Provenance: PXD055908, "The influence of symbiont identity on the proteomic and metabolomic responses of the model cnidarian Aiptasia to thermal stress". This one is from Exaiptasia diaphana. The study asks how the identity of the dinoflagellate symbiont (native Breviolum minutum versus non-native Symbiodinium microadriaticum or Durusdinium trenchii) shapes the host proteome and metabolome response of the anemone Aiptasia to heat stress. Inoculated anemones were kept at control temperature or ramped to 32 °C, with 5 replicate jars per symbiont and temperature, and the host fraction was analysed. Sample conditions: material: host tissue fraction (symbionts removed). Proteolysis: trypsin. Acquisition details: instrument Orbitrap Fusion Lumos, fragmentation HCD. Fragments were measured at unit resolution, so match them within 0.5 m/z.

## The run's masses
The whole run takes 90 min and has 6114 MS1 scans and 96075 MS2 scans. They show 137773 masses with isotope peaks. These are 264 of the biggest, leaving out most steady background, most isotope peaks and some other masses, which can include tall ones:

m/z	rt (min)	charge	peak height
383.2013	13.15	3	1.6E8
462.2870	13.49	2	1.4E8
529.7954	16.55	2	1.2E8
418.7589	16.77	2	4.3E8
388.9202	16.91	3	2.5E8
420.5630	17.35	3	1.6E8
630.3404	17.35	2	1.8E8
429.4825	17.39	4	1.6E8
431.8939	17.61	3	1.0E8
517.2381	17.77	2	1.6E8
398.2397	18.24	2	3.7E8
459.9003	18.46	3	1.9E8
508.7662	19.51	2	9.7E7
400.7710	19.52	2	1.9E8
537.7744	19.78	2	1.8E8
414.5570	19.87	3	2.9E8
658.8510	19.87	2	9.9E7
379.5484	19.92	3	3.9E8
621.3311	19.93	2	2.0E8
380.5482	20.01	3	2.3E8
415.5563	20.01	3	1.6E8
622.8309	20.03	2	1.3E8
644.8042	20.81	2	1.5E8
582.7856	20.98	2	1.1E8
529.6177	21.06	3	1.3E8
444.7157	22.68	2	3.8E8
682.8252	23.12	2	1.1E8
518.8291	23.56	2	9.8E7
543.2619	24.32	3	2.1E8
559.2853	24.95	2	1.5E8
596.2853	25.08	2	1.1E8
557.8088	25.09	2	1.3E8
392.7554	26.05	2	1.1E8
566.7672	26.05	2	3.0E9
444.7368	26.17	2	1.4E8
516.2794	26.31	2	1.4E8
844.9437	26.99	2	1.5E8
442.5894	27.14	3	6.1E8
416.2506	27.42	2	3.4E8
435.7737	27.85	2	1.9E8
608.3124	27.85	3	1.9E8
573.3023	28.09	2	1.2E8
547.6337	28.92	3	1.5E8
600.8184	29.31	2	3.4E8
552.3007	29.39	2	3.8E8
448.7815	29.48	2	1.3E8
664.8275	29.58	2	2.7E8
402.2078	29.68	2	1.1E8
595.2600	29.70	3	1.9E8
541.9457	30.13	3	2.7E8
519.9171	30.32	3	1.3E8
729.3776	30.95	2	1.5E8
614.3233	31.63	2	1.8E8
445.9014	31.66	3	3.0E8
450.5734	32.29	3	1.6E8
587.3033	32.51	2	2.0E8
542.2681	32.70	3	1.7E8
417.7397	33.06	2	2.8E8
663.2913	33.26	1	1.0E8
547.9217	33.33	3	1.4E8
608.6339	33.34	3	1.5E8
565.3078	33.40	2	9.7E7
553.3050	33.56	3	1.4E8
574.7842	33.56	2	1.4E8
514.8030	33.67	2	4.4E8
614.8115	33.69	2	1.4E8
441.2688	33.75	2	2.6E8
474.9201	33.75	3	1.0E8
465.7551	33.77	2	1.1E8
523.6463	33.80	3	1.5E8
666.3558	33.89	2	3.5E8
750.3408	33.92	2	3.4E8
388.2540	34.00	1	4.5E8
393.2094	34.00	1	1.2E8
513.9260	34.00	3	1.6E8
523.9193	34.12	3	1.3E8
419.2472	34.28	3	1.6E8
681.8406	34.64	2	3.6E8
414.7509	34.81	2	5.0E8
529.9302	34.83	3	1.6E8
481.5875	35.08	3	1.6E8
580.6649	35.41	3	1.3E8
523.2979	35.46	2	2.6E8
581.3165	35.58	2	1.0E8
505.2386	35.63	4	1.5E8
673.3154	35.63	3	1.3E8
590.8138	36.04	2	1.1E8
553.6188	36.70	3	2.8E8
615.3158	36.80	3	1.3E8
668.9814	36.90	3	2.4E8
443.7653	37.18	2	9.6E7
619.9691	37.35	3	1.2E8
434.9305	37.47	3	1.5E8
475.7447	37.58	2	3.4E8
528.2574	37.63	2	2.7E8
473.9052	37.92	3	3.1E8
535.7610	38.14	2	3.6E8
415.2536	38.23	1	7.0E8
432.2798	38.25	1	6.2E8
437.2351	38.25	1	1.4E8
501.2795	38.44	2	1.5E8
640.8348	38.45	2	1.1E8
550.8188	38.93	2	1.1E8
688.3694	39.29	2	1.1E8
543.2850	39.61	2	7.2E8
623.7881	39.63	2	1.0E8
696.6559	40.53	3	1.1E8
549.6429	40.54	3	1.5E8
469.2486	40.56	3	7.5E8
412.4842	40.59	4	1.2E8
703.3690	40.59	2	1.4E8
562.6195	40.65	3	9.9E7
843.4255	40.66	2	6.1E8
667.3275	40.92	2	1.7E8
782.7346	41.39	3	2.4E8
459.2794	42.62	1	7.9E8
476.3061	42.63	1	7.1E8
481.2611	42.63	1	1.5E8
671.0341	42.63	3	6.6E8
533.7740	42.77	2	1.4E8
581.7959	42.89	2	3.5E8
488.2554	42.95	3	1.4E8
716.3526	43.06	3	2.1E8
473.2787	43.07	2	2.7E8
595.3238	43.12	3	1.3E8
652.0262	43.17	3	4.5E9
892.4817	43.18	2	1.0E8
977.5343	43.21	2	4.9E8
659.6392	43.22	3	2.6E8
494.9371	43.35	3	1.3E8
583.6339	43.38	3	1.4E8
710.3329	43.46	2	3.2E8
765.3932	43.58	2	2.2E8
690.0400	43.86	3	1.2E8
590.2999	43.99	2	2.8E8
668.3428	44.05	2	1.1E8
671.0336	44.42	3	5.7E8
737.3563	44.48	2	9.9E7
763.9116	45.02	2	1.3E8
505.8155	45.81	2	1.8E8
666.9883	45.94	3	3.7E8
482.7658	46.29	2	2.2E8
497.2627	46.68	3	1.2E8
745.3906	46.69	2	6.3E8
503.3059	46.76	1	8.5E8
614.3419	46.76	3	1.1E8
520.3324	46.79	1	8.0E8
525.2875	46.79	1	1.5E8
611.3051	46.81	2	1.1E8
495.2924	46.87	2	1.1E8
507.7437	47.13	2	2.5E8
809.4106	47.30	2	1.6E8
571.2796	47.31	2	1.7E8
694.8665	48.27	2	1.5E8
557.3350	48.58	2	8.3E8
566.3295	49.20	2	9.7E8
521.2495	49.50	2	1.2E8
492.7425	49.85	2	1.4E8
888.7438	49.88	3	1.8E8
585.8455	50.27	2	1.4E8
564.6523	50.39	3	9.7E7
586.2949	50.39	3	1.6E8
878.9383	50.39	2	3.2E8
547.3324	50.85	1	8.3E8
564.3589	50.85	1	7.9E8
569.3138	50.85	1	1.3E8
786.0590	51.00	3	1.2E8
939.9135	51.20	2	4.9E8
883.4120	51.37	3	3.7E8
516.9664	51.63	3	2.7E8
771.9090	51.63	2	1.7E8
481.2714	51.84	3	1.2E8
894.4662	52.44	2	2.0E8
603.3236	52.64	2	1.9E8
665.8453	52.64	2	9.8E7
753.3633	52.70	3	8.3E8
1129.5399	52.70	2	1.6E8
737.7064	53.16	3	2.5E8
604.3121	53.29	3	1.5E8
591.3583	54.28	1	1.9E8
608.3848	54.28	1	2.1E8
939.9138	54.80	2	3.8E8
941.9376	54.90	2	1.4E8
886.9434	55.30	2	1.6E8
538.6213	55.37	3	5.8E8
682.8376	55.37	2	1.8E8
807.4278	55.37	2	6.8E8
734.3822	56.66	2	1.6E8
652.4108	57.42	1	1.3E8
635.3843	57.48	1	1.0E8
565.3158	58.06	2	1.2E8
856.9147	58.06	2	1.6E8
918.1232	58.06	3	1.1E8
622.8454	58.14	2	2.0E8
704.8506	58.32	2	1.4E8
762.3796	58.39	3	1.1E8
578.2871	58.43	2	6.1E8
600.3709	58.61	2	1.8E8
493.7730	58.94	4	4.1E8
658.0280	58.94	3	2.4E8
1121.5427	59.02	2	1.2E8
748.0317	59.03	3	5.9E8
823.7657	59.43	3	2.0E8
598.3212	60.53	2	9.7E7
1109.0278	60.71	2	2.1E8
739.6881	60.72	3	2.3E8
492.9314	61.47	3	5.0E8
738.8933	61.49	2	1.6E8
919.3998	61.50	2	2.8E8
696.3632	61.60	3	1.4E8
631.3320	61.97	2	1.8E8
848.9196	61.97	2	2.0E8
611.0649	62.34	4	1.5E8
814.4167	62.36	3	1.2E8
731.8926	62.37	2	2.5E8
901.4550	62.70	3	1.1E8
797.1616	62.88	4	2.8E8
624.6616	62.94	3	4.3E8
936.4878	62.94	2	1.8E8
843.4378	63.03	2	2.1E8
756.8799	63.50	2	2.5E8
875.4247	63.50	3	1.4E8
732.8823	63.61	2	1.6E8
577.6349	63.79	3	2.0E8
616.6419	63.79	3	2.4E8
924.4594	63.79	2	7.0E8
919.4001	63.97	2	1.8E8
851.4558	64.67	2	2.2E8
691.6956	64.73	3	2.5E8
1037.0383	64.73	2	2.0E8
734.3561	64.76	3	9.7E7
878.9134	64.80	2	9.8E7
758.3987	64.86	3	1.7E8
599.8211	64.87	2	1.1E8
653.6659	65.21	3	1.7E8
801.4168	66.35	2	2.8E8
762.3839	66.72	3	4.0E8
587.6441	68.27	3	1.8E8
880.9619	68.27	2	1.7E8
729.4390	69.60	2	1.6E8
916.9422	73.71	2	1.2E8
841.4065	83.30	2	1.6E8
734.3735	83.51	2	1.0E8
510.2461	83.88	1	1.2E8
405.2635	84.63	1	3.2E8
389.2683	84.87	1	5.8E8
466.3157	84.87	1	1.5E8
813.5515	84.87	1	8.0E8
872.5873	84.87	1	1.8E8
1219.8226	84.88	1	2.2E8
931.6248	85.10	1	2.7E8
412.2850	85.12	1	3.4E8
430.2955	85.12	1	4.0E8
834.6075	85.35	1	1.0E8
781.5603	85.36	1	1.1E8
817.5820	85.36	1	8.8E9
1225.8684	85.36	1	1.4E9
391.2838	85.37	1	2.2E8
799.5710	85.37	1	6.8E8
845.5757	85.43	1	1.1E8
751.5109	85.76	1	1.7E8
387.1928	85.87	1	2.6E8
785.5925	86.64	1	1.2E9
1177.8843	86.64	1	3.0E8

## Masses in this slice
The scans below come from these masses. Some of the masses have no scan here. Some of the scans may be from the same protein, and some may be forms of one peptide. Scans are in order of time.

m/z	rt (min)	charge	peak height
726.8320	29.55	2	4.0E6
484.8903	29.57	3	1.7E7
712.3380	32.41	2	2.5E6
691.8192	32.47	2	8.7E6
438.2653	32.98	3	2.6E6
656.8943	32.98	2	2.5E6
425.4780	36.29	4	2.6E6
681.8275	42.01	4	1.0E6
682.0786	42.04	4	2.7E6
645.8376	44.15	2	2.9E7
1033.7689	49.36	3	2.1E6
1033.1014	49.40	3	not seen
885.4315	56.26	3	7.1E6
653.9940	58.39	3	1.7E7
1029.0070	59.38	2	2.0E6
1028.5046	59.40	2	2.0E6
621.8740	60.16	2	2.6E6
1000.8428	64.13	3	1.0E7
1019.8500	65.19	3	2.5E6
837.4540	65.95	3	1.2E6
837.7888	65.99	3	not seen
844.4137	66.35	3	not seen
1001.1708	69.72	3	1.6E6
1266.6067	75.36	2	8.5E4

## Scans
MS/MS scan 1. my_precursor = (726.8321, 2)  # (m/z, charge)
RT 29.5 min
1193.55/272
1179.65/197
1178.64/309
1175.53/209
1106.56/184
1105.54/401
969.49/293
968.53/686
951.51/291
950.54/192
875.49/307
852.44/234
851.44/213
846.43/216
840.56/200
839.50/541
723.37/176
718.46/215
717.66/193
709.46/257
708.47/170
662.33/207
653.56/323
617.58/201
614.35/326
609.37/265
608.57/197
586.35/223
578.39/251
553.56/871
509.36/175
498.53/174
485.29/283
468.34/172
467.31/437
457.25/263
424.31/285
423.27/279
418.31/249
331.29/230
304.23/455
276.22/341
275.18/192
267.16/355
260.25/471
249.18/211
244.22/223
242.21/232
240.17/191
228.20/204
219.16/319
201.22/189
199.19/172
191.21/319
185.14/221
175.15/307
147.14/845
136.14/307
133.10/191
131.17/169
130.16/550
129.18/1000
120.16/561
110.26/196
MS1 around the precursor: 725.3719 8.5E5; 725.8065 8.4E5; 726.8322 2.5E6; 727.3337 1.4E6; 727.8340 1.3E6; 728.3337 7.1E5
Matches:
1. FAEHENFC(+57.02)SALK | 0.99
Peak labels: {"110.26": "immonium H", "129.18": "y1-H2O", "147.14": "y1", "191.21": "a2", "201.22": "b2-H2O", "219.16": "b2", "242.21": "y2-H2O", "260.25": "y2", "331.29": "y3", "418.31": "y4", "457.25": "a4", "467.31": "b4-H2O", "468.34": "b4-H2O iso1", "485.29": "b4", "553.56": "y9 2+", "578.39": "y5", "586.35": "a5", "614.35": "b5", "653.56": "y11 2+", "839.50": "y7", "840.56": "y7 iso1", "875.49": "b7", "950.54": "y8-H2O", "951.51": "y8-NH3", "968.53": "y8", "969.49": "y8 iso1", "1105.54": "y9", "1106.56": "y9 iso1", "1175.53": "b10-H2O", "1193.55": "b10"}

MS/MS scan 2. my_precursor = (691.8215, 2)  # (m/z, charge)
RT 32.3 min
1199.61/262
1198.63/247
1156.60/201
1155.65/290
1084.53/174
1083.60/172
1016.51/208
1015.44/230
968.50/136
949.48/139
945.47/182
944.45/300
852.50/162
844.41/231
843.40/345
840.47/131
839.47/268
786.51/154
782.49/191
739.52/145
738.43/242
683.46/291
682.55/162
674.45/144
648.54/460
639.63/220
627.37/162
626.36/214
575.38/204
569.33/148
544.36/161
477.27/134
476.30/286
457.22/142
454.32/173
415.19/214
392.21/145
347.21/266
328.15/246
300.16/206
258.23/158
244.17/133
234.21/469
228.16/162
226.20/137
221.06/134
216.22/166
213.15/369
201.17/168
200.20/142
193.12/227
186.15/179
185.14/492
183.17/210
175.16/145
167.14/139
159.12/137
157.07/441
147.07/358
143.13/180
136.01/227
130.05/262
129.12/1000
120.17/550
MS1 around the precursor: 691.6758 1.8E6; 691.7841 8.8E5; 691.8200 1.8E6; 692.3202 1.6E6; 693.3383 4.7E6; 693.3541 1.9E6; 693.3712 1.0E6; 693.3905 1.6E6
Matches:
1. SPDDETYVEISK | 0.99
Peak labels: {"129.12": "y1-H2O", "136.01": "immonium Y", "147.07": "y1", "157.07": "a2", "167.14": "b2-H2O", "185.14": "b2", "234.21": "y2", "300.16": "b3", "347.21": "y3", "415.19": "b4", "476.30": "y4", "544.36": "b5", "575.38": "y5", "648.54": "y11 2+", "738.43": "y6", "739.52": "y6 iso1", "839.47": "y7", "840.47": "y7 iso1", "968.50": "y8", "1083.60": "y9", "1198.63": "y10"}

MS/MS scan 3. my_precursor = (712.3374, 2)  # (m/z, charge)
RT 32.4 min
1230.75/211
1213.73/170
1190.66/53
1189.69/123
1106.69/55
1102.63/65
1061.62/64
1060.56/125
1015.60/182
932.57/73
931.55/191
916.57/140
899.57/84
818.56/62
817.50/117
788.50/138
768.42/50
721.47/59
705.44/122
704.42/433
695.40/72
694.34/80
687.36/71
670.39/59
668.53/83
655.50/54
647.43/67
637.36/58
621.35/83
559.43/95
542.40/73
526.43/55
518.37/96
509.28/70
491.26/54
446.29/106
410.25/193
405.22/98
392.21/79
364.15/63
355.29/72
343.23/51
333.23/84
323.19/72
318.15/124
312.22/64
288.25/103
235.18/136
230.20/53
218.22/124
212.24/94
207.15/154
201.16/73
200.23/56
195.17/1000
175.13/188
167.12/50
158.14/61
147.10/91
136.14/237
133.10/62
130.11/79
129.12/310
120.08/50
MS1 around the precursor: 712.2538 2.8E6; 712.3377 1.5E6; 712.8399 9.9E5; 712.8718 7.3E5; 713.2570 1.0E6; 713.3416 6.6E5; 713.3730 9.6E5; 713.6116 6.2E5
Matches:
1. YAEENLGETEIR | 0.99
Peak labels: {"158.14": "y1-NH3", "175.13": "y1", "207.15": "a2", "235.18": "b2", "288.25": "y2", "364.15": "b3", "518.37": "y4", "647.43": "y5", "687.36": "y6-NH3", "704.42": "y6", "705.44": "y6 iso1", "817.50": "y7", "818.56": "y7 iso1", "931.55": "y8", "932.57": "y8 iso1", "1060.56": "y9", "1061.62": "y9 iso1", "1189.69": "y10", "1190.66": "y10 iso1"}

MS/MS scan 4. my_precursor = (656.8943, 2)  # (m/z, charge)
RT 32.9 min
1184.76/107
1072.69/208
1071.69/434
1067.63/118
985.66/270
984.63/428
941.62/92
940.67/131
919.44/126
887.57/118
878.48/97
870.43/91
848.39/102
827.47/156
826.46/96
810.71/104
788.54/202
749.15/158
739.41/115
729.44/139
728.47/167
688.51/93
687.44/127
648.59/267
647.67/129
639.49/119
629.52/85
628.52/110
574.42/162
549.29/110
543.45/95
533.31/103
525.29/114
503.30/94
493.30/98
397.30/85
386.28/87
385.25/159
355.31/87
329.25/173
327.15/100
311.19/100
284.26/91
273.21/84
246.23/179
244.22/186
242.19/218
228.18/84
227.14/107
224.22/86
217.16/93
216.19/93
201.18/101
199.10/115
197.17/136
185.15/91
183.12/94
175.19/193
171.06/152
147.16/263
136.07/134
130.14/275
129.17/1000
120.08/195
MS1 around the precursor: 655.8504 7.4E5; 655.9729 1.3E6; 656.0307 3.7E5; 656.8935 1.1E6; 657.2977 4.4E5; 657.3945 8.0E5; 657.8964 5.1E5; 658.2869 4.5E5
Matches:
1. KLSPVTLAQEVK | 0.99
Peak labels: {"129.17": "y1-H2O", "147.16": "y1", "224.22": "b2-H2O", "242.19": "b2", "246.23": "y2", "311.19": "b3-H2O", "329.25": "b3", "503.30": "y4", "574.42": "y5", "687.44": "y6", "788.54": "y7", "810.71": "b8", "887.57": "y8", "984.63": "y9", "985.66": "y9 iso1", "1067.63": "b10", "1071.69": "y10", "1072.69": "y10 iso1", "1184.76": "y11"}

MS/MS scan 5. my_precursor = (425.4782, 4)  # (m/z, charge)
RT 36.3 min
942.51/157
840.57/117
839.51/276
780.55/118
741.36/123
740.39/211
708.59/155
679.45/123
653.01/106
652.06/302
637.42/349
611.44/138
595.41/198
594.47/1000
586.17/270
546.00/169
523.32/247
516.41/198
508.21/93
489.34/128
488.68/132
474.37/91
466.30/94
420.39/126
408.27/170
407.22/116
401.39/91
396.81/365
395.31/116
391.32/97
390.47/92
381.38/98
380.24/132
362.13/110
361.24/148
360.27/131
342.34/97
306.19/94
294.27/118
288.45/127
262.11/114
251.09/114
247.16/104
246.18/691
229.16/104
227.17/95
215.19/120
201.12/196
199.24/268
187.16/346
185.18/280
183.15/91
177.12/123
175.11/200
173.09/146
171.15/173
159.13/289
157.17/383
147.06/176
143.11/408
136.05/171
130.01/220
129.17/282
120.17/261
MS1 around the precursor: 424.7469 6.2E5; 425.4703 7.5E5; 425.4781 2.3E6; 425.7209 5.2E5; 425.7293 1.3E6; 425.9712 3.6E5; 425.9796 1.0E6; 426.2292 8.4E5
Matches:
1. VALLDPNHVEHIDAR | 0.99
Peak labels: {"143.11": "a2", "157.17": "y1-H2O", "171.15": "b2", "175.11": "y1", "229.16": "y2-NH3", "246.18": "y2", "306.19": "y5 2+", "361.24": "y3", "396.81": "y10 3+", "420.39": "y7 2+", "474.37": "y4", "488.68": "y8 2+", "546.00": "y9 2+", "594.47": "y10 2+", "611.44": "y5", "652.06": "y11 2+", "708.59": "y12 2+", "740.39": "y6", "741.36": "y6 iso1", "839.51": "y7", "840.57": "y7 iso1"}

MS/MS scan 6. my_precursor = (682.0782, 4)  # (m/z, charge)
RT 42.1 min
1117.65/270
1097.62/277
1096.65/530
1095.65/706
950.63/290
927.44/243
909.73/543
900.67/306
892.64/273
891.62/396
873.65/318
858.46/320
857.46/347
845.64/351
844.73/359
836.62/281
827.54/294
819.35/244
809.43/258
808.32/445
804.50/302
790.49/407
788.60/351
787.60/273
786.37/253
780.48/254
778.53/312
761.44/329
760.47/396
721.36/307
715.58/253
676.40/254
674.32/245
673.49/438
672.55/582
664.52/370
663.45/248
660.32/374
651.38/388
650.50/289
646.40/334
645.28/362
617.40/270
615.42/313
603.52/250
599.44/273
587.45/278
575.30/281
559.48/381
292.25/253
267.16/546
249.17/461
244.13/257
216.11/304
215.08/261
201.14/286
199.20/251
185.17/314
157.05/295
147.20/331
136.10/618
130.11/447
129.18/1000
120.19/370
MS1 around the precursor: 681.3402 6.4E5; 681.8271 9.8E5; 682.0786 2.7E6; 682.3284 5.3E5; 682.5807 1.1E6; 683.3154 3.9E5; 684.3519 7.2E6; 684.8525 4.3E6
Matches:
1. SPDDETYVEISKENPEIQDM(+15.99)IKK as its M+1 isotope | 0.99
Peak labels: {"129.18": "y1-H2O", "136.10": "immonium Y", "147.20": "y1", "157.05": "a2", "185.17": "b2", "559.48": "y9 2+", "575.30": "b10 2+", "645.28": "b6", "650.50": "y5", "778.53": "y6", "788.60": "y13 2+", "804.50": "b14 2+", "808.32": "b7", "809.43": "b7 iso1", "891.62": "y7", "892.64": "y7 iso1", "909.73": "y15 2+", "1095.65": "b19 2+", "1117.65": "y9"}

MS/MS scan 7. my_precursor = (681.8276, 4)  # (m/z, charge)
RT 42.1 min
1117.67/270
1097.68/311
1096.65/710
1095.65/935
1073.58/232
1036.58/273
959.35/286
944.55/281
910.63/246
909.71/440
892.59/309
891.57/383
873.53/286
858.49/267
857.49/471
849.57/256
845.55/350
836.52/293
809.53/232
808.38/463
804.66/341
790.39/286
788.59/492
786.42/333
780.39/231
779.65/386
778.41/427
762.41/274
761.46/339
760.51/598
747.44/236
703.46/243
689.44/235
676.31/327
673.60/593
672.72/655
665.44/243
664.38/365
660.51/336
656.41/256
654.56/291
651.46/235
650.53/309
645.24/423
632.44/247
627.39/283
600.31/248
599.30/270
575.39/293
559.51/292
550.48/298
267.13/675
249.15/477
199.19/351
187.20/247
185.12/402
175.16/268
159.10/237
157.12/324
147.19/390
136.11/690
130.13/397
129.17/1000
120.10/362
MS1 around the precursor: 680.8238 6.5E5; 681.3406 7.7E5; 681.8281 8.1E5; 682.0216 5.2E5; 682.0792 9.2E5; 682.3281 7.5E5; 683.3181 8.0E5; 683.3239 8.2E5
Matches:
1. SPDDETYVEISKENPEIQDM(+15.99)IKK | 0.99
Peak labels: {"129.17": "y1-H2O", "136.11": "immonium Y", "147.19": "y1", "157.12": "a2", "185.12": "b2", "559.51": "y9 2+", "575.39": "b10 2+", "632.44": "y5-H2O", "645.24": "b6", "650.53": "y5", "747.44": "b13 2+", "778.41": "y6", "780.39": "a7", "788.59": "y13 2+", "790.39": "b7-H2O", "804.66": "b14 2+", "808.38": "b7", "809.53": "b7 iso1", "873.53": "y7-H2O", "891.57": "y7", "909.71": "y15 2+", "959.35": "y16 2+", "1036.58": "b9", "1095.65": "b19 2+", "1117.67": "y9"}

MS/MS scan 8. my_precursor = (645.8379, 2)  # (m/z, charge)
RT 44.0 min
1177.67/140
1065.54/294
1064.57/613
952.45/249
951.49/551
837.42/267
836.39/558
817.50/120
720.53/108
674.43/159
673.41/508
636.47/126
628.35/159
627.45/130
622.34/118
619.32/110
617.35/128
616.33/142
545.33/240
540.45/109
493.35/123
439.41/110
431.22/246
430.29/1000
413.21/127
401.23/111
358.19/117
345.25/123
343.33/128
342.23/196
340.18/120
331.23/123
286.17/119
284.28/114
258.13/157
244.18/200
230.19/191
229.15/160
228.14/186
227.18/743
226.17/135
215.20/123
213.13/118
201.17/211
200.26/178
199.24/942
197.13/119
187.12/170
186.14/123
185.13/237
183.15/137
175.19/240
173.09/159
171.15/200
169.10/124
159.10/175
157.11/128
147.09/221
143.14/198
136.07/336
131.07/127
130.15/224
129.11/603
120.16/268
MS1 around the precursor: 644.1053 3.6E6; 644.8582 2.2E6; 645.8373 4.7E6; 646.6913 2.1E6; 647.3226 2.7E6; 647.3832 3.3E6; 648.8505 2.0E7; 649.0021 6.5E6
Matches:
1. ILLDYGADPTGR | 0.99
Peak labels: {"136.07": "immonium Y", "157.11": "y1-H2O", "175.19": "y1", "199.24": "a2", "215.20": "y2-NH3", "227.18": "b2", "340.18": "b3", "430.29": "y4", "431.22": "y4 iso1", "545.33": "y5", "616.33": "y6", "673.41": "y7", "674.43": "y7 iso1", "836.39": "y8", "837.42": "y8 iso1", "951.49": "y9", "952.45": "y9 iso1", "1064.57": "y10", "1065.54": "y10 iso1", "1177.67": "y11"}

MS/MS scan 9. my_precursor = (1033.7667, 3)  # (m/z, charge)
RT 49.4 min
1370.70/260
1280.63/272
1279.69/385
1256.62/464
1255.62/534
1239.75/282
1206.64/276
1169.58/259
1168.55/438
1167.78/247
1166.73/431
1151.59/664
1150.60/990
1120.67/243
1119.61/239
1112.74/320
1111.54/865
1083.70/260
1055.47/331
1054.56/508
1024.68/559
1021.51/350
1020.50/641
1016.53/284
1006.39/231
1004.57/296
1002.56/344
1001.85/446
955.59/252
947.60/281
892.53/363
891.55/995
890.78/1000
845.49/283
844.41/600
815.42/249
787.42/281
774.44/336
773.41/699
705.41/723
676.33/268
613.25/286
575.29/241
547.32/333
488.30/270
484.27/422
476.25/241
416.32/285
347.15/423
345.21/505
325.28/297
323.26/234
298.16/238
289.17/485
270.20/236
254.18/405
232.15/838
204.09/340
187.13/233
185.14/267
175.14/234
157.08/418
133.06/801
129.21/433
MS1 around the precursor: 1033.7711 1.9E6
Matches:
1. ALC(+57.02)AGFEQGGVDAC(+57.02)QYDSGGPLAC(+57.02)EHDGR as its M+2 isotope | 0.98
Peak labels: {"157.08": "a2 or y1-H2O", "175.14": "y1", "185.14": "b2", "232.15": "y2", "345.21": "b3", "347.15": "y3", "416.32": "b4", "484.27": "y4", "613.25": "y5", "773.41": "y6", "774.44": "y6 iso1", "844.41": "y7", "845.49": "y7 iso1", "1004.57": "y18 2+", "1054.56": "y9", "1055.47": "y9 iso1", "1111.54": "y10", "1112.74": "y10 iso1", "1168.55": "y11", "1169.58": "y11 iso1", "1239.75": "y23 2+", "1255.62": "y12", "1256.62": "y12 iso1", "1370.70": "y13"}

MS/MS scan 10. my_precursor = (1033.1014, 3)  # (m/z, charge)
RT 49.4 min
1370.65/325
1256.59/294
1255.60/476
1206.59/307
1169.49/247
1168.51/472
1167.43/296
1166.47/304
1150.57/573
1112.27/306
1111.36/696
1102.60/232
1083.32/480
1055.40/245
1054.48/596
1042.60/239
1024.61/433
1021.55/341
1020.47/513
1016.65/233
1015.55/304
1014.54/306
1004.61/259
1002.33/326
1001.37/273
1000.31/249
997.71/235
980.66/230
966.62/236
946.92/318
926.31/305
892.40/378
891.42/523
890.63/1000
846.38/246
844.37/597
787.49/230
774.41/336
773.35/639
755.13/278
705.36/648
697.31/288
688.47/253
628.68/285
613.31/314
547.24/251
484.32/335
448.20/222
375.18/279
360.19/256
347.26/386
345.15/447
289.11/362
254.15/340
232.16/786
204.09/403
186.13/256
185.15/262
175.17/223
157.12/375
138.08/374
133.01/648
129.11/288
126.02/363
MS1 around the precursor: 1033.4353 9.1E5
Matches:
1. ALC(+57.02)AGFEQGGVDAC(+57.02)QYDSGGPLAC(+57.02)EHDGR | 0.99
Peak labels: {"157.12": "a2 or y1-H2O", "175.17": "y1", "185.15": "b2", "232.16": "y2", "345.15": "b3", "347.26": "y3", "375.18": "b7 2+", "484.32": "y4", "613.31": "y5", "697.31": "y19-H2O 3+ or y19-NH3 3+", "773.35": "y6", "774.41": "y6 iso1", "844.37": "y7", "946.92": "y17 2+", "1004.61": "y18 2+", "1054.48": "y9", "1055.40": "y9 iso1", "1111.36": "y21 2+ or y10", "1168.51": "y11", "1169.49": "y11 iso1", "1255.60": "y12", "1256.59": "y12 iso1", "1370.65": "y13"}

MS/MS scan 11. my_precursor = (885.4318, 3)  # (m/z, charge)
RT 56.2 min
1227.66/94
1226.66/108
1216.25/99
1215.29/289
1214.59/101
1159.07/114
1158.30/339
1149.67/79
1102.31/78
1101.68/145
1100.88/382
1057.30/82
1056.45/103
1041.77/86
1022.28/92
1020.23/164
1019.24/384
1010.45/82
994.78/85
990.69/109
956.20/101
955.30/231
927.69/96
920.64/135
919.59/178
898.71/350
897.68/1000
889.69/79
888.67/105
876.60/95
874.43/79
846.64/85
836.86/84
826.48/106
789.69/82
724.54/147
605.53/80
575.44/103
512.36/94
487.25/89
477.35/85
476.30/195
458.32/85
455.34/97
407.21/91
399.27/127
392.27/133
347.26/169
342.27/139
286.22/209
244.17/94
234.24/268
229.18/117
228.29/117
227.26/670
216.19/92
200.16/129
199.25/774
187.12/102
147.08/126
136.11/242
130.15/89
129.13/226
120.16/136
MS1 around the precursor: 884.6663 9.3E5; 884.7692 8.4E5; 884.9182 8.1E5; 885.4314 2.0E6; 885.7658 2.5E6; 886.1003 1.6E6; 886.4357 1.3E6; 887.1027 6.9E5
Compared with scan 2, the neutral mass is about 1271.65 Da heavier. The peaks in common include that scan's y1, y2, y3, y4 and y5.
Matches:
1. ILLDYGADPTGRSPDDETYVEISK | 0.99
Peak labels: {"129.13": "y1-H2O", "136.11": "immonium Y", "147.08": "y1", "199.25": "a2", "216.19": "y2-H2O", "227.26": "b2", "234.24": "y2", "347.26": "y3", "455.34": "b4", "458.32": "y4-H2O", "476.30": "y4", "477.35": "y4 iso1", "575.44": "y5", "897.68": "y16 2+", "955.30": "y17 2+", "990.69": "y18 2+", "1019.24": "y19 2+", "1100.88": "y20 2+", "1158.30": "y21 2+", "1214.59": "y22 2+"}

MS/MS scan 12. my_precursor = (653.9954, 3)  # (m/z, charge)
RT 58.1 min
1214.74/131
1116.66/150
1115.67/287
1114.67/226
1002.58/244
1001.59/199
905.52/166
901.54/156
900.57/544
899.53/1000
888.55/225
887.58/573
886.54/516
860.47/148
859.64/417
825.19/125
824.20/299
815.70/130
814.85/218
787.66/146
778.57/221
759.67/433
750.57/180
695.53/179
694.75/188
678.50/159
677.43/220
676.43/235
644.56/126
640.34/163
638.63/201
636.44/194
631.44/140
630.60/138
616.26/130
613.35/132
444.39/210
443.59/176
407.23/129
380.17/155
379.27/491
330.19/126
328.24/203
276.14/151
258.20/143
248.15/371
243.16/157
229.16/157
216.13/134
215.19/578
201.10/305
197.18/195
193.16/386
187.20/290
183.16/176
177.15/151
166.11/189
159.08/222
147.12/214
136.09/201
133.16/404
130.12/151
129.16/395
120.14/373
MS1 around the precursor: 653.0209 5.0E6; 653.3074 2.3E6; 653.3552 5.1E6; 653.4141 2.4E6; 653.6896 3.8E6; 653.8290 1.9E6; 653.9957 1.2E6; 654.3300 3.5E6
Matches:
1. ELAEELEQIKDASLDEK | 0.99
Peak labels: {"129.16": "y1-H2O", "147.12": "y1", "215.19": "a2", "243.16": "b2", "258.20": "y2-H2O", "276.14": "y2", "444.39": "y8-H2O 2+", "638.63": "y11 2+", "676.43": "b12-H2O 2+", "694.75": "y12 2+", "750.57": "y13-H2O 2+", "759.67": "y13 2+", "824.20": "y14 2+", "859.64": "y15 2+", "905.52": "y8"}

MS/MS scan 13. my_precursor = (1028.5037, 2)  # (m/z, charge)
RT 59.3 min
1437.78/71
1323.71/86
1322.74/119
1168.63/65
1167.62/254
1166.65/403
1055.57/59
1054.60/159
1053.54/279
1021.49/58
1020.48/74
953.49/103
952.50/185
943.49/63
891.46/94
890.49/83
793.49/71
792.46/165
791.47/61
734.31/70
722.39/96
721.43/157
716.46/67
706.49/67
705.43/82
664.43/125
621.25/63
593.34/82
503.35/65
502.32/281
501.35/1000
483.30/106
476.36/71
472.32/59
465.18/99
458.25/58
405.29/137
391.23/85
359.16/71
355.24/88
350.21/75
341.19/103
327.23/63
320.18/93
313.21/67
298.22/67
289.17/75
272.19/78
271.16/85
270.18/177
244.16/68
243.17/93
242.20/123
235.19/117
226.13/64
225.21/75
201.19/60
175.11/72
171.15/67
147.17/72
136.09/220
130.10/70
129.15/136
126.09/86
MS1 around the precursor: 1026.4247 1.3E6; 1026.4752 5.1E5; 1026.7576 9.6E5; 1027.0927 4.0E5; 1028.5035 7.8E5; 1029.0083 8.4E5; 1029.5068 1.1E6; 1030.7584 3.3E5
Matches:
1. LGVYADDGVLTC(+57.02)AGYPGSLK | 0.99
Peak labels: {"129.15": "y1-H2O", "136.09": "immonium Y", "147.17": "y1", "171.15": "b2", "242.20": "a3 or y2-H2O", "270.18": "b3", "405.29": "a4", "476.36": "a5", "483.30": "y5-H2O", "501.35": "y5", "502.32": "y5 iso1", "664.43": "y6", "716.46": "b7-H2O", "721.43": "y7", "722.39": "y7 iso1", "734.31": "b7", "791.47": "b8", "792.46": "y8", "793.49": "y8 iso1", "890.49": "b9", "943.49": "y18 2+", "952.50": "y9", "953.49": "y9 iso1", "1053.54": "y10", "1054.60": "y10 iso1", "1166.65": "y11", "1167.62": "y11 iso1", "1322.74": "y13", "1323.71": "y13 iso1", "1437.78": "y14"}

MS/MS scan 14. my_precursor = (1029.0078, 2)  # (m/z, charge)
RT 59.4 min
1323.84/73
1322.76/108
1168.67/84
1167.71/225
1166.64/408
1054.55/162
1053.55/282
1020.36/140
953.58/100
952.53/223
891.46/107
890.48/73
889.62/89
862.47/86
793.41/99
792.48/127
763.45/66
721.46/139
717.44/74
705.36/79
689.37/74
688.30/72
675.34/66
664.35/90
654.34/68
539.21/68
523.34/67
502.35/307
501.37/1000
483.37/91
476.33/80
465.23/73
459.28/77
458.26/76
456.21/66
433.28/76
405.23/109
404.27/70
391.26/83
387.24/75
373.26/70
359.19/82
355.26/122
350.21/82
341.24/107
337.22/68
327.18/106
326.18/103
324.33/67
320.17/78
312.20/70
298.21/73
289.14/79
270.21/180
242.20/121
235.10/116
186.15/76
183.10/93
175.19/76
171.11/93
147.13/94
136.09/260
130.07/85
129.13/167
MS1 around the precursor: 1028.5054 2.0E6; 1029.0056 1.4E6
Matches:
1. LGVYADDGVLTC(+57.02)AGYPGSLK as its M+1 isotope | 0.99
Peak labels: {"129.13": "y1-H2O", "136.09": "immonium Y", "147.13": "y1", "171.11": "b2", "242.20": "a3 or y2-H2O", "270.21": "b3", "387.24": "y4-NH3", "404.27": "y4", "405.23": "a4", "433.28": "b4", "476.33": "a5", "483.37": "y5-H2O", "501.37": "y5", "502.35": "y5 iso1", "664.35": "y6", "721.46": "y7", "763.45": "a8", "792.48": "y8", "862.47": "a9", "890.48": "b9", "952.53": "y9", "953.58": "y9 iso1", "1053.55": "y10", "1054.55": "y10 iso1", "1166.64": "y11", "1167.71": "y11 iso1", "1322.76": "y13", "1323.84": "y13 iso1"}

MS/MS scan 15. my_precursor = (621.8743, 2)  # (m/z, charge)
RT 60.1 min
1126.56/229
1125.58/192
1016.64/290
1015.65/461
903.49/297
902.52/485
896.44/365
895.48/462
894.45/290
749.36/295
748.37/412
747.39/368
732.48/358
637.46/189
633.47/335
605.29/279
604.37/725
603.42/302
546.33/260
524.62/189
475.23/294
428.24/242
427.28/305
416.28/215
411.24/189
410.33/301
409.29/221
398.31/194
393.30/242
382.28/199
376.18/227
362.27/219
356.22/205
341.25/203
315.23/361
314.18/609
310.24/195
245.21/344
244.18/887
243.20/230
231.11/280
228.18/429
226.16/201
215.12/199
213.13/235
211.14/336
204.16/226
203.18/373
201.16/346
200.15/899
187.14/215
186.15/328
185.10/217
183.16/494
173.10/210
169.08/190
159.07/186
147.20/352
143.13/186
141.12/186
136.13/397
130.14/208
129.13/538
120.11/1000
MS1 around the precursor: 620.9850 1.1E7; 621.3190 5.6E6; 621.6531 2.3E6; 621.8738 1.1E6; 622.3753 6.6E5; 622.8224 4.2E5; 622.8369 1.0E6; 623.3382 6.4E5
Matches:
1. NILGIVSAIQSK | 0.99
Peak labels: {"129.13": "y1-H2O", "147.20": "y1", "200.15": "a2", "211.14": "b2-NH3", "228.18": "b2", "341.25": "b3", "362.27": "y3", "398.31": "b4", "475.23": "y4", "546.33": "y5", "633.47": "y6", "732.48": "y7", "902.52": "y9", "903.49": "y9 iso1", "1015.65": "y10", "1016.64": "y10 iso1"}

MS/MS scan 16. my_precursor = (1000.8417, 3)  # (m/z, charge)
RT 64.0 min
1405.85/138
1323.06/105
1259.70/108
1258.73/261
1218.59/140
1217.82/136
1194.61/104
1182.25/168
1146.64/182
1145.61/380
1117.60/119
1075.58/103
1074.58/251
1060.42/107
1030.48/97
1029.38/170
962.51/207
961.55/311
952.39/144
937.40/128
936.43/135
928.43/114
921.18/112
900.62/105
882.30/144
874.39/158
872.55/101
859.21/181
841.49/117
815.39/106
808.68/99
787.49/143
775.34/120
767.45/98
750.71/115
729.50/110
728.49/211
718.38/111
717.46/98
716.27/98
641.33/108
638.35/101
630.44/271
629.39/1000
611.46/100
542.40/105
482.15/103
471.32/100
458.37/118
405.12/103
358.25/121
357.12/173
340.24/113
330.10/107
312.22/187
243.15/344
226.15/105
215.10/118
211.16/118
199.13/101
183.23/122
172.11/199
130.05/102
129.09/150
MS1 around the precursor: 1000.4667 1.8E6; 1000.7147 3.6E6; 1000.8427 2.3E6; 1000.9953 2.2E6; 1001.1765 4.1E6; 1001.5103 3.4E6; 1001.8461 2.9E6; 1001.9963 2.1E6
Matches:
1. NGANPLAEDDTGETPLFIAISSGNKEIVK | 0.99
Peak labels: {"129.09": "y1-H2O", "172.11": "b2", "215.10": "a3", "243.15": "b3", "357.12": "b4", "471.32": "y4-NH3", "638.35": "b7", "767.45": "b8", "787.49": "y7", "808.68": "y15 2+", "859.21": "y16 2+", "874.39": "y8", "882.30": "b9 or y25 3+", "928.43": "b18 2+", "961.55": "y9", "962.51": "y9 iso1", "1074.58": "y10", "1075.58": "y10 iso1", "1117.60": "y21 2+", "1145.61": "y11", "1146.64": "y11 iso1", "1182.25": "y22 2+", "1217.82": "y23 2+", "1258.73": "y12", "1259.70": "y12 iso1", "1405.85": "y13"}

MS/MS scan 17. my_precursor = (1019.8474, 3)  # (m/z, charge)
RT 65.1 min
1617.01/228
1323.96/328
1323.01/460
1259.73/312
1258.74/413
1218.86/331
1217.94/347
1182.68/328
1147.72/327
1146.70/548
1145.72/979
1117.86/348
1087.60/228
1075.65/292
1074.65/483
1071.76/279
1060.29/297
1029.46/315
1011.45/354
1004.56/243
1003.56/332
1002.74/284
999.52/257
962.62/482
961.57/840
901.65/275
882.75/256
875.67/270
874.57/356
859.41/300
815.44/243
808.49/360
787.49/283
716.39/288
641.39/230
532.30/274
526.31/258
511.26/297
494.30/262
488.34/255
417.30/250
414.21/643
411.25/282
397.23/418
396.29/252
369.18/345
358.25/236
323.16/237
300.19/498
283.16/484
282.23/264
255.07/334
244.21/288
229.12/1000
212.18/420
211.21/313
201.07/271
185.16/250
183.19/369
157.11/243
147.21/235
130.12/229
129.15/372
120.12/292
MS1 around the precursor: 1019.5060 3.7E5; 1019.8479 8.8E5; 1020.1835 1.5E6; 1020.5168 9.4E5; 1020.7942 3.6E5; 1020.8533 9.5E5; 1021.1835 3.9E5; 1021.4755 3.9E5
Relative to scan 16, the neutral mass is about 57.02 Da heavier. Recurring here: that scan's y9, y10, y11, y12, y15 2+, y16 2+, y21 2+ and y23 2+. Shifted by that mass: that scan's b2 to 229.12, b3 to 300.19, b4 to 414.21.
Matches:
1. (+57.02)-NGANPLAEDDTGETPLFIAISSGNKEIVK | 0.50
2. another sequence or form | 0.50
Peak labels: {"120.12": "immonium F", "129.15": "y1-H2O", "147.21": "y1", "201.07": "a2", "229.12": "b2", "282.23": "b3-H2O", "283.16": "b3-NH3", "300.19": "b3", "396.29": "b4-H2O", "397.23": "b4-NH3", "414.21": "b4", "488.34": "y4", "494.30": "b5-NH3", "511.26": "b5", "787.49": "y7", "808.49": "y15 2+", "859.41": "y16 2+", "874.57": "y8", "961.57": "y9", "962.62": "y9 iso1", "1002.74": "y19 2+", "1060.29": "y20 2+", "1074.65": "y10", "1075.65": "y10 iso1", "1117.86": "y21 2+", "1145.72": "y11", "1146.70": "y11 iso1", "1217.94": "y23 2+", "1258.74": "y12", "1259.73": "y12 iso1", "1323.01": "y25 2+"}

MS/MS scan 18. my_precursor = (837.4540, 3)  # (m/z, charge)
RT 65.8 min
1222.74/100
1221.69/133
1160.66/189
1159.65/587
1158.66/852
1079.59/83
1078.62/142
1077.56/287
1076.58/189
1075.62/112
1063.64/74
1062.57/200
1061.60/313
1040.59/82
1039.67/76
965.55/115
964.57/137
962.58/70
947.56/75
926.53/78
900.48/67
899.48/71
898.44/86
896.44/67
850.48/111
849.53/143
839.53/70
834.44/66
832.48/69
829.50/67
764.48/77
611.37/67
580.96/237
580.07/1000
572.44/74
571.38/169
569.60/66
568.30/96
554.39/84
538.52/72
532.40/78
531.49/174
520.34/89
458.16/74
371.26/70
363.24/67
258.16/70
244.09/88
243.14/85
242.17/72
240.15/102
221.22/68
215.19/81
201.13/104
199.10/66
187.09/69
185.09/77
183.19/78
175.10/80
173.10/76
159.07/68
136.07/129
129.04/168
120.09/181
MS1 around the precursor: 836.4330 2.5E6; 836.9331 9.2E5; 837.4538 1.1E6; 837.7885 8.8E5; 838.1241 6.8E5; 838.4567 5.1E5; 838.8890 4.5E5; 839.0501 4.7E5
Matches:
1. EKPLNQDTLLSIPPDYDLAVLR | 0.99
Peak labels: {"136.07": "immonium Y", "175.10": "y1", "240.15": "b2-H2O", "258.16": "b2", "520.34": "b9 2+", "531.49": "y9 2+", "554.39": "y5-NH3 or a5", "571.38": "y5", "572.44": "y5 iso1", "580.07": "y10 2+", "611.37": "b11-H2O 2+", "832.48": "y7-NH3", "849.53": "y7", "926.53": "b8", "947.56": "y8-NH3", "964.57": "y8", "1039.67": "b9", "1061.60": "y9", "1158.66": "y10", "1159.65": "y10 iso1", "1221.69": "b11-H2O", "1222.74": "b11-H2O iso1"}

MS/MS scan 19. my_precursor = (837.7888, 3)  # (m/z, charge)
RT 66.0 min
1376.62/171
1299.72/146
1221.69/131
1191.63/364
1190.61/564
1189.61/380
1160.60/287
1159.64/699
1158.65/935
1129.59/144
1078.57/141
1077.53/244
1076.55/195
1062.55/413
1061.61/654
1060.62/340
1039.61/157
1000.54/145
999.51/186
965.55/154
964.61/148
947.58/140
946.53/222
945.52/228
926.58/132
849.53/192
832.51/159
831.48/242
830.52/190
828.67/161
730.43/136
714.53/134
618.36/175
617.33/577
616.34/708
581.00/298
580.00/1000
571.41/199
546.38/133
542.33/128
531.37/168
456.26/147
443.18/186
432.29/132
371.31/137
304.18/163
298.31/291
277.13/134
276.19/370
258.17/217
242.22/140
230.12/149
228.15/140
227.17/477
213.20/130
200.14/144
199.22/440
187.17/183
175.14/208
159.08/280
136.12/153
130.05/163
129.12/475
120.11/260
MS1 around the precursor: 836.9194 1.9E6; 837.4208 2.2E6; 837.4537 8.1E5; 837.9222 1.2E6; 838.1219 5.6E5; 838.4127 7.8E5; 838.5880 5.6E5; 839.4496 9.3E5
Matches:
1. EKPLNQDTLLSIPPDYDLAVLR as its M+1 isotope | 0.99
Peak labels: {"136.12": "immonium Y", "175.14": "y1", "230.12": "a2 or y4 2+", "258.17": "b2", "531.37": "y9 2+", "571.41": "y5", "580.00": "y10 2+", "849.53": "y7", "926.58": "b8", "964.61": "y8", "1039.61": "b9", "1061.61": "y9", "1158.65": "y10", "1159.64": "y10 iso1", "1221.69": "b11-H2O"}

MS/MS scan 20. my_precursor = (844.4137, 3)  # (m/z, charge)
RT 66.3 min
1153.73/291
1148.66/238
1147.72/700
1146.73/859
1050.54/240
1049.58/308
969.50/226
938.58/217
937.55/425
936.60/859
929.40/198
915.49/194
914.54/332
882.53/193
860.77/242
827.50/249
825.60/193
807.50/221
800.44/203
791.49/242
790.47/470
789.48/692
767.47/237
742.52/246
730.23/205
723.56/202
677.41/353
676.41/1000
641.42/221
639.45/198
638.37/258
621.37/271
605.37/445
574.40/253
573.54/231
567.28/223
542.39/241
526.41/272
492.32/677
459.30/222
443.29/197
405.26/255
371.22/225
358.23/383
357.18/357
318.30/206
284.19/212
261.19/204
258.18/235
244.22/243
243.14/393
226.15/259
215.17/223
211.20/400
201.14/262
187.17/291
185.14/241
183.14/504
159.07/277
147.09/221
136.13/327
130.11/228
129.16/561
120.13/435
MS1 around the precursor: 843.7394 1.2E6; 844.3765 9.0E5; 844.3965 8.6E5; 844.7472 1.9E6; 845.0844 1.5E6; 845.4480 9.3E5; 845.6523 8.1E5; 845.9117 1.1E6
Compared with scan 16, the neutral mass is about 469.28 Da lighter. The peaks in common include that scan's b3, b4, b7 and b8. Shifted by that mass: scan 16's y7 to 318.30 (y3 here), y8 to 405.26 (y4 here), y9 to 492.32 (y5 here), y10 to 605.37 (y6 here), y11 to 676.41 (y7 here).
Matches:
1. NGANPLAEDDTGETPLFIAISSGNK | 0.99
Peak labels: {"120.13": "immonium F", "129.16": "y1-H2O", "147.09": "y1", "215.17": "a3", "226.15": "b3-NH3", "243.14": "b3", "261.19": "y2", "318.30": "y3", "357.18": "b4", "405.26": "y4", "492.32": "y5", "567.28": "b6", "605.37": "y6", "621.37": "b7-NH3", "638.37": "b7", "676.41": "y7", "677.41": "y7 iso1", "767.47": "b8", "789.48": "y8", "825.60": "y16 2+", "882.53": "b9", "936.60": "y9", "937.55": "y9 iso1", "969.50": "a10", "1049.58": "y10", "1050.54": "y10 iso1", "1146.73": "y11", "1147.72": "y11 iso1"}

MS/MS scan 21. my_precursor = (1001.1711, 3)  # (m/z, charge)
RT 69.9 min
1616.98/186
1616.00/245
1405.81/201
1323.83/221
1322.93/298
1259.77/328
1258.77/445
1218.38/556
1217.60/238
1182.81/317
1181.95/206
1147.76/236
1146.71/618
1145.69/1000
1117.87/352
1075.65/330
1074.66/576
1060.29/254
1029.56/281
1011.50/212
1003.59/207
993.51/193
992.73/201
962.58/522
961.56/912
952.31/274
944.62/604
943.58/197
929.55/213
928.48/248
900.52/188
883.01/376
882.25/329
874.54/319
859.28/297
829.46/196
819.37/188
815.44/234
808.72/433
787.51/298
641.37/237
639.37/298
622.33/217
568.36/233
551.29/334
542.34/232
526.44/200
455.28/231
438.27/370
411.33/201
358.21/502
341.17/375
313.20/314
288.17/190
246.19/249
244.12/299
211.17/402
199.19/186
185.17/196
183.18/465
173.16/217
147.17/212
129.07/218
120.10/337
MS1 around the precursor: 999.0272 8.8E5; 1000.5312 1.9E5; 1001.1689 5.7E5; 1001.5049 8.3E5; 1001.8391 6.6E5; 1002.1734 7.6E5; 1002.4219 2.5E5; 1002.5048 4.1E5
Compared with scan 16, this peptide measures about 0.99 Da heavier. Recurring here: scan 16's y11, y12, y13, y15 2+, y16 2+, y21 2+, y22 2+ and y23 2+.
Matches:
1. N(+0.98)GANPLAEDDTGETPLFIAISSGNKEIVK | 0.90
Peak labels: {"120.10": "immonium F", "129.07": "y1-H2O", "147.17": "y1", "173.16": "b2", "244.12": "b3", "246.19": "y2", "341.17": "b4-NH3 or y3-H2O", "358.21": "b4", "455.28": "b5", "551.29": "b6-NH3", "568.36": "b6", "622.33": "b7-NH3", "639.37": "b7", "787.51": "y7", "808.72": "y15 2+", "859.28": "y16 2+", "874.54": "y8", "882.25": "y25 3+", "952.31": "y18 2+", "961.56": "y9", "962.58": "y9 iso1", "1060.29": "y20 2+", "1074.66": "y10", "1075.65": "y10 iso1", "1117.87": "y21 2+", "1145.69": "y11", "1146.71": "y11 iso1", "1181.95": "y22 2+", "1217.60": "y23 2+", "1258.77": "y12", "1259.77": "y12 iso1", "1322.93": "y25 2+", "1405.81": "y13", "1616.00": "y15", "1616.98": "y15 iso1"}

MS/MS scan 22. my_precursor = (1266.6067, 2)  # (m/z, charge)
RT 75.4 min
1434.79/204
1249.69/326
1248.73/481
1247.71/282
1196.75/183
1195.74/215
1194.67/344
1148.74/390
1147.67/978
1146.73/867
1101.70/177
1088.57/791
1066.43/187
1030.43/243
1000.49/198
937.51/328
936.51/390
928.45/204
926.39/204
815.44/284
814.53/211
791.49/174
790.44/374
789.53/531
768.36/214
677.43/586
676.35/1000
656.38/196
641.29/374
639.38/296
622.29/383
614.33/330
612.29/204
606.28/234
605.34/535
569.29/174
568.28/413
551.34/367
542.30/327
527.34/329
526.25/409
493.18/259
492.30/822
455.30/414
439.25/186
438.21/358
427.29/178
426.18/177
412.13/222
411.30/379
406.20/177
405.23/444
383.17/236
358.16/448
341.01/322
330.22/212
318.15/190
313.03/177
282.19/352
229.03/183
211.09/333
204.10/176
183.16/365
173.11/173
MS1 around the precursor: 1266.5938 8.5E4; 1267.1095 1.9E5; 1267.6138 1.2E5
Relative to scan 20, this peptide measures about 0.98 Da heavier. Shared peaks include scan 20's y3, y4, y5, y6, y7, y8, y9 and y11.
Matches:
1. N(+0.98)GANPLAEDDTGETPLFIAISSGNK | 0.90
Peak labels: {"173.11": "b2", "318.15": "y3", "330.22": "a4", "358.16": "b4", "405.23": "y4", "427.29": "a5", "438.21": "b5-NH3", "455.30": "b5", "492.30": "y5", "493.18": "y5 iso1", "551.34": "b6-NH3", "568.28": "b6", "569.29": "b6 iso1", "605.34": "y6", "606.28": "y6 iso1", "622.29": "b7-NH3", "639.38": "b7", "676.35": "y7", "768.36": "b8", "789.53": "y8", "936.51": "y9", "1146.73": "y11", "1247.71": "y12"}

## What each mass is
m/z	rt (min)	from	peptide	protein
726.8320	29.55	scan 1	FAEHENFC(+57.02)SALK	Uncharacterized protein (A0A913WVZ9)
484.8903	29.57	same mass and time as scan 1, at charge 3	FAEHENFC(+57.02)SALK	Uncharacterized protein (A0A913WVZ9)
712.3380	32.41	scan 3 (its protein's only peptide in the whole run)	YAEENLGETEIR	26S proteasome non-ATPase regulatory subunit 6 (A0A913XM97) (rests on one peptide)
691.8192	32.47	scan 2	SPDDETYVEISK	Uncharacterized protein (A0A913WVZ9)
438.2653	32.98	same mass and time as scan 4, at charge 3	KLSPVTLAQEVK	Dynactin subunit 2 (A0A913YL04)
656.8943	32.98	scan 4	KLSPVTLAQEVK	Dynactin subunit 2 (A0A913YL04)
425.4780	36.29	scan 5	VALLDPNHVEHIDAR	Dynactin subunit 2 (A0A913YL04)
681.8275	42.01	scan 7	SPDDETYVEISKENPEIQDM(+15.99)IKK	Uncharacterized protein (A0A913WVZ9)
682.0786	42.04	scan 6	SPDDETYVEISKENPEIQDM(+15.99)IKK as its M+1 isotope	Uncharacterized protein (A0A913WVZ9)
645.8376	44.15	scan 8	ILLDYGADPTGR	Uncharacterized protein (A0A913WVZ9)
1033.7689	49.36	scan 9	ALC(+57.02)AGFEQGGVDAC(+57.02)QYDSGGPLAC(+57.02)EHDGR as its M+2 isotope	Peptidase S1 domain-containing protein (A0A913YFN6)
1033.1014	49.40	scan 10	ALC(+57.02)AGFEQGGVDAC(+57.02)QYDSGGPLAC(+57.02)EHDGR	Peptidase S1 domain-containing protein (A0A913YFN6)
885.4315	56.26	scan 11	ILLDYGADPTGRSPDDETYVEISK	Uncharacterized protein (A0A913WVZ9)
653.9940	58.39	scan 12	ELAEELEQIKDASLDEK	Dynactin subunit 2 (A0A913YL04)
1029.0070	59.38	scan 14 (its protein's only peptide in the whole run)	LGVYADDGVLTC(+57.02)AGYPGSLK as its M+1 isotope	Alpha-galactosidase (A0A913XIP2) (rests on one peptide)
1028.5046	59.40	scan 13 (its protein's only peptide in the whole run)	LGVYADDGVLTC(+57.02)AGYPGSLK	Alpha-galactosidase (A0A913XIP2) (rests on one peptide)
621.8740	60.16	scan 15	NILGIVSAIQSK	Dynactin subunit 2 (A0A913YL04)
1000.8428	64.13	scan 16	NGANPLAEDDTGETPLFIAISSGNKEIVK	Uncharacterized protein (A0A913WVZ9)
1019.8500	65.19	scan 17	(+57.02)-NGANPLAEDDTGETPLFIAISSGNKEIVK (uncertain)	Uncharacterized protein (A0A913WVZ9), if the peptide is right
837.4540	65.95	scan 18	EKPLNQDTLLSIPPDYDLAVLR	Peptidase S1 domain-containing protein (A0A913YFN6)
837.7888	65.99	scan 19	EKPLNQDTLLSIPPDYDLAVLR as its M+1 isotope	Peptidase S1 domain-containing protein (A0A913YFN6)
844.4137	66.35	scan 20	NGANPLAEDDTGETPLFIAISSGNK	Uncharacterized protein (A0A913WVZ9)
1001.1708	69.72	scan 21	N(+0.98)GANPLAEDDTGETPLFIAISSGNKEIVK	Uncharacterized protein (A0A913WVZ9)
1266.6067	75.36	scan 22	N(+0.98)GANPLAEDDTGETPLFIAISSGNK	Uncharacterized protein (A0A913WVZ9)

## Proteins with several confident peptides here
- Scans 1, 2, 6, 7, 8, 11, 16, 20, 21 and 22: 7 peptides of Uncharacterized protein (A0A913WVZ9). These scans cover residues 8-19 and 66-129 of its 134 residues. Scan 17 may belong here too.
- Scans 4, 5, 12 and 15: 4 peptides of Dynactin subunit 2 (A0A913YL04). These scans cover residues 113-129, 133-144 and 256-282 of its 408 residues.
- Scans 9, 10, 18 and 19: 2 peptides of Peptidase S1 domain-containing protein (A0A913YFN6). These scans cover residues 173-194 and 268-296 of its 338 residues.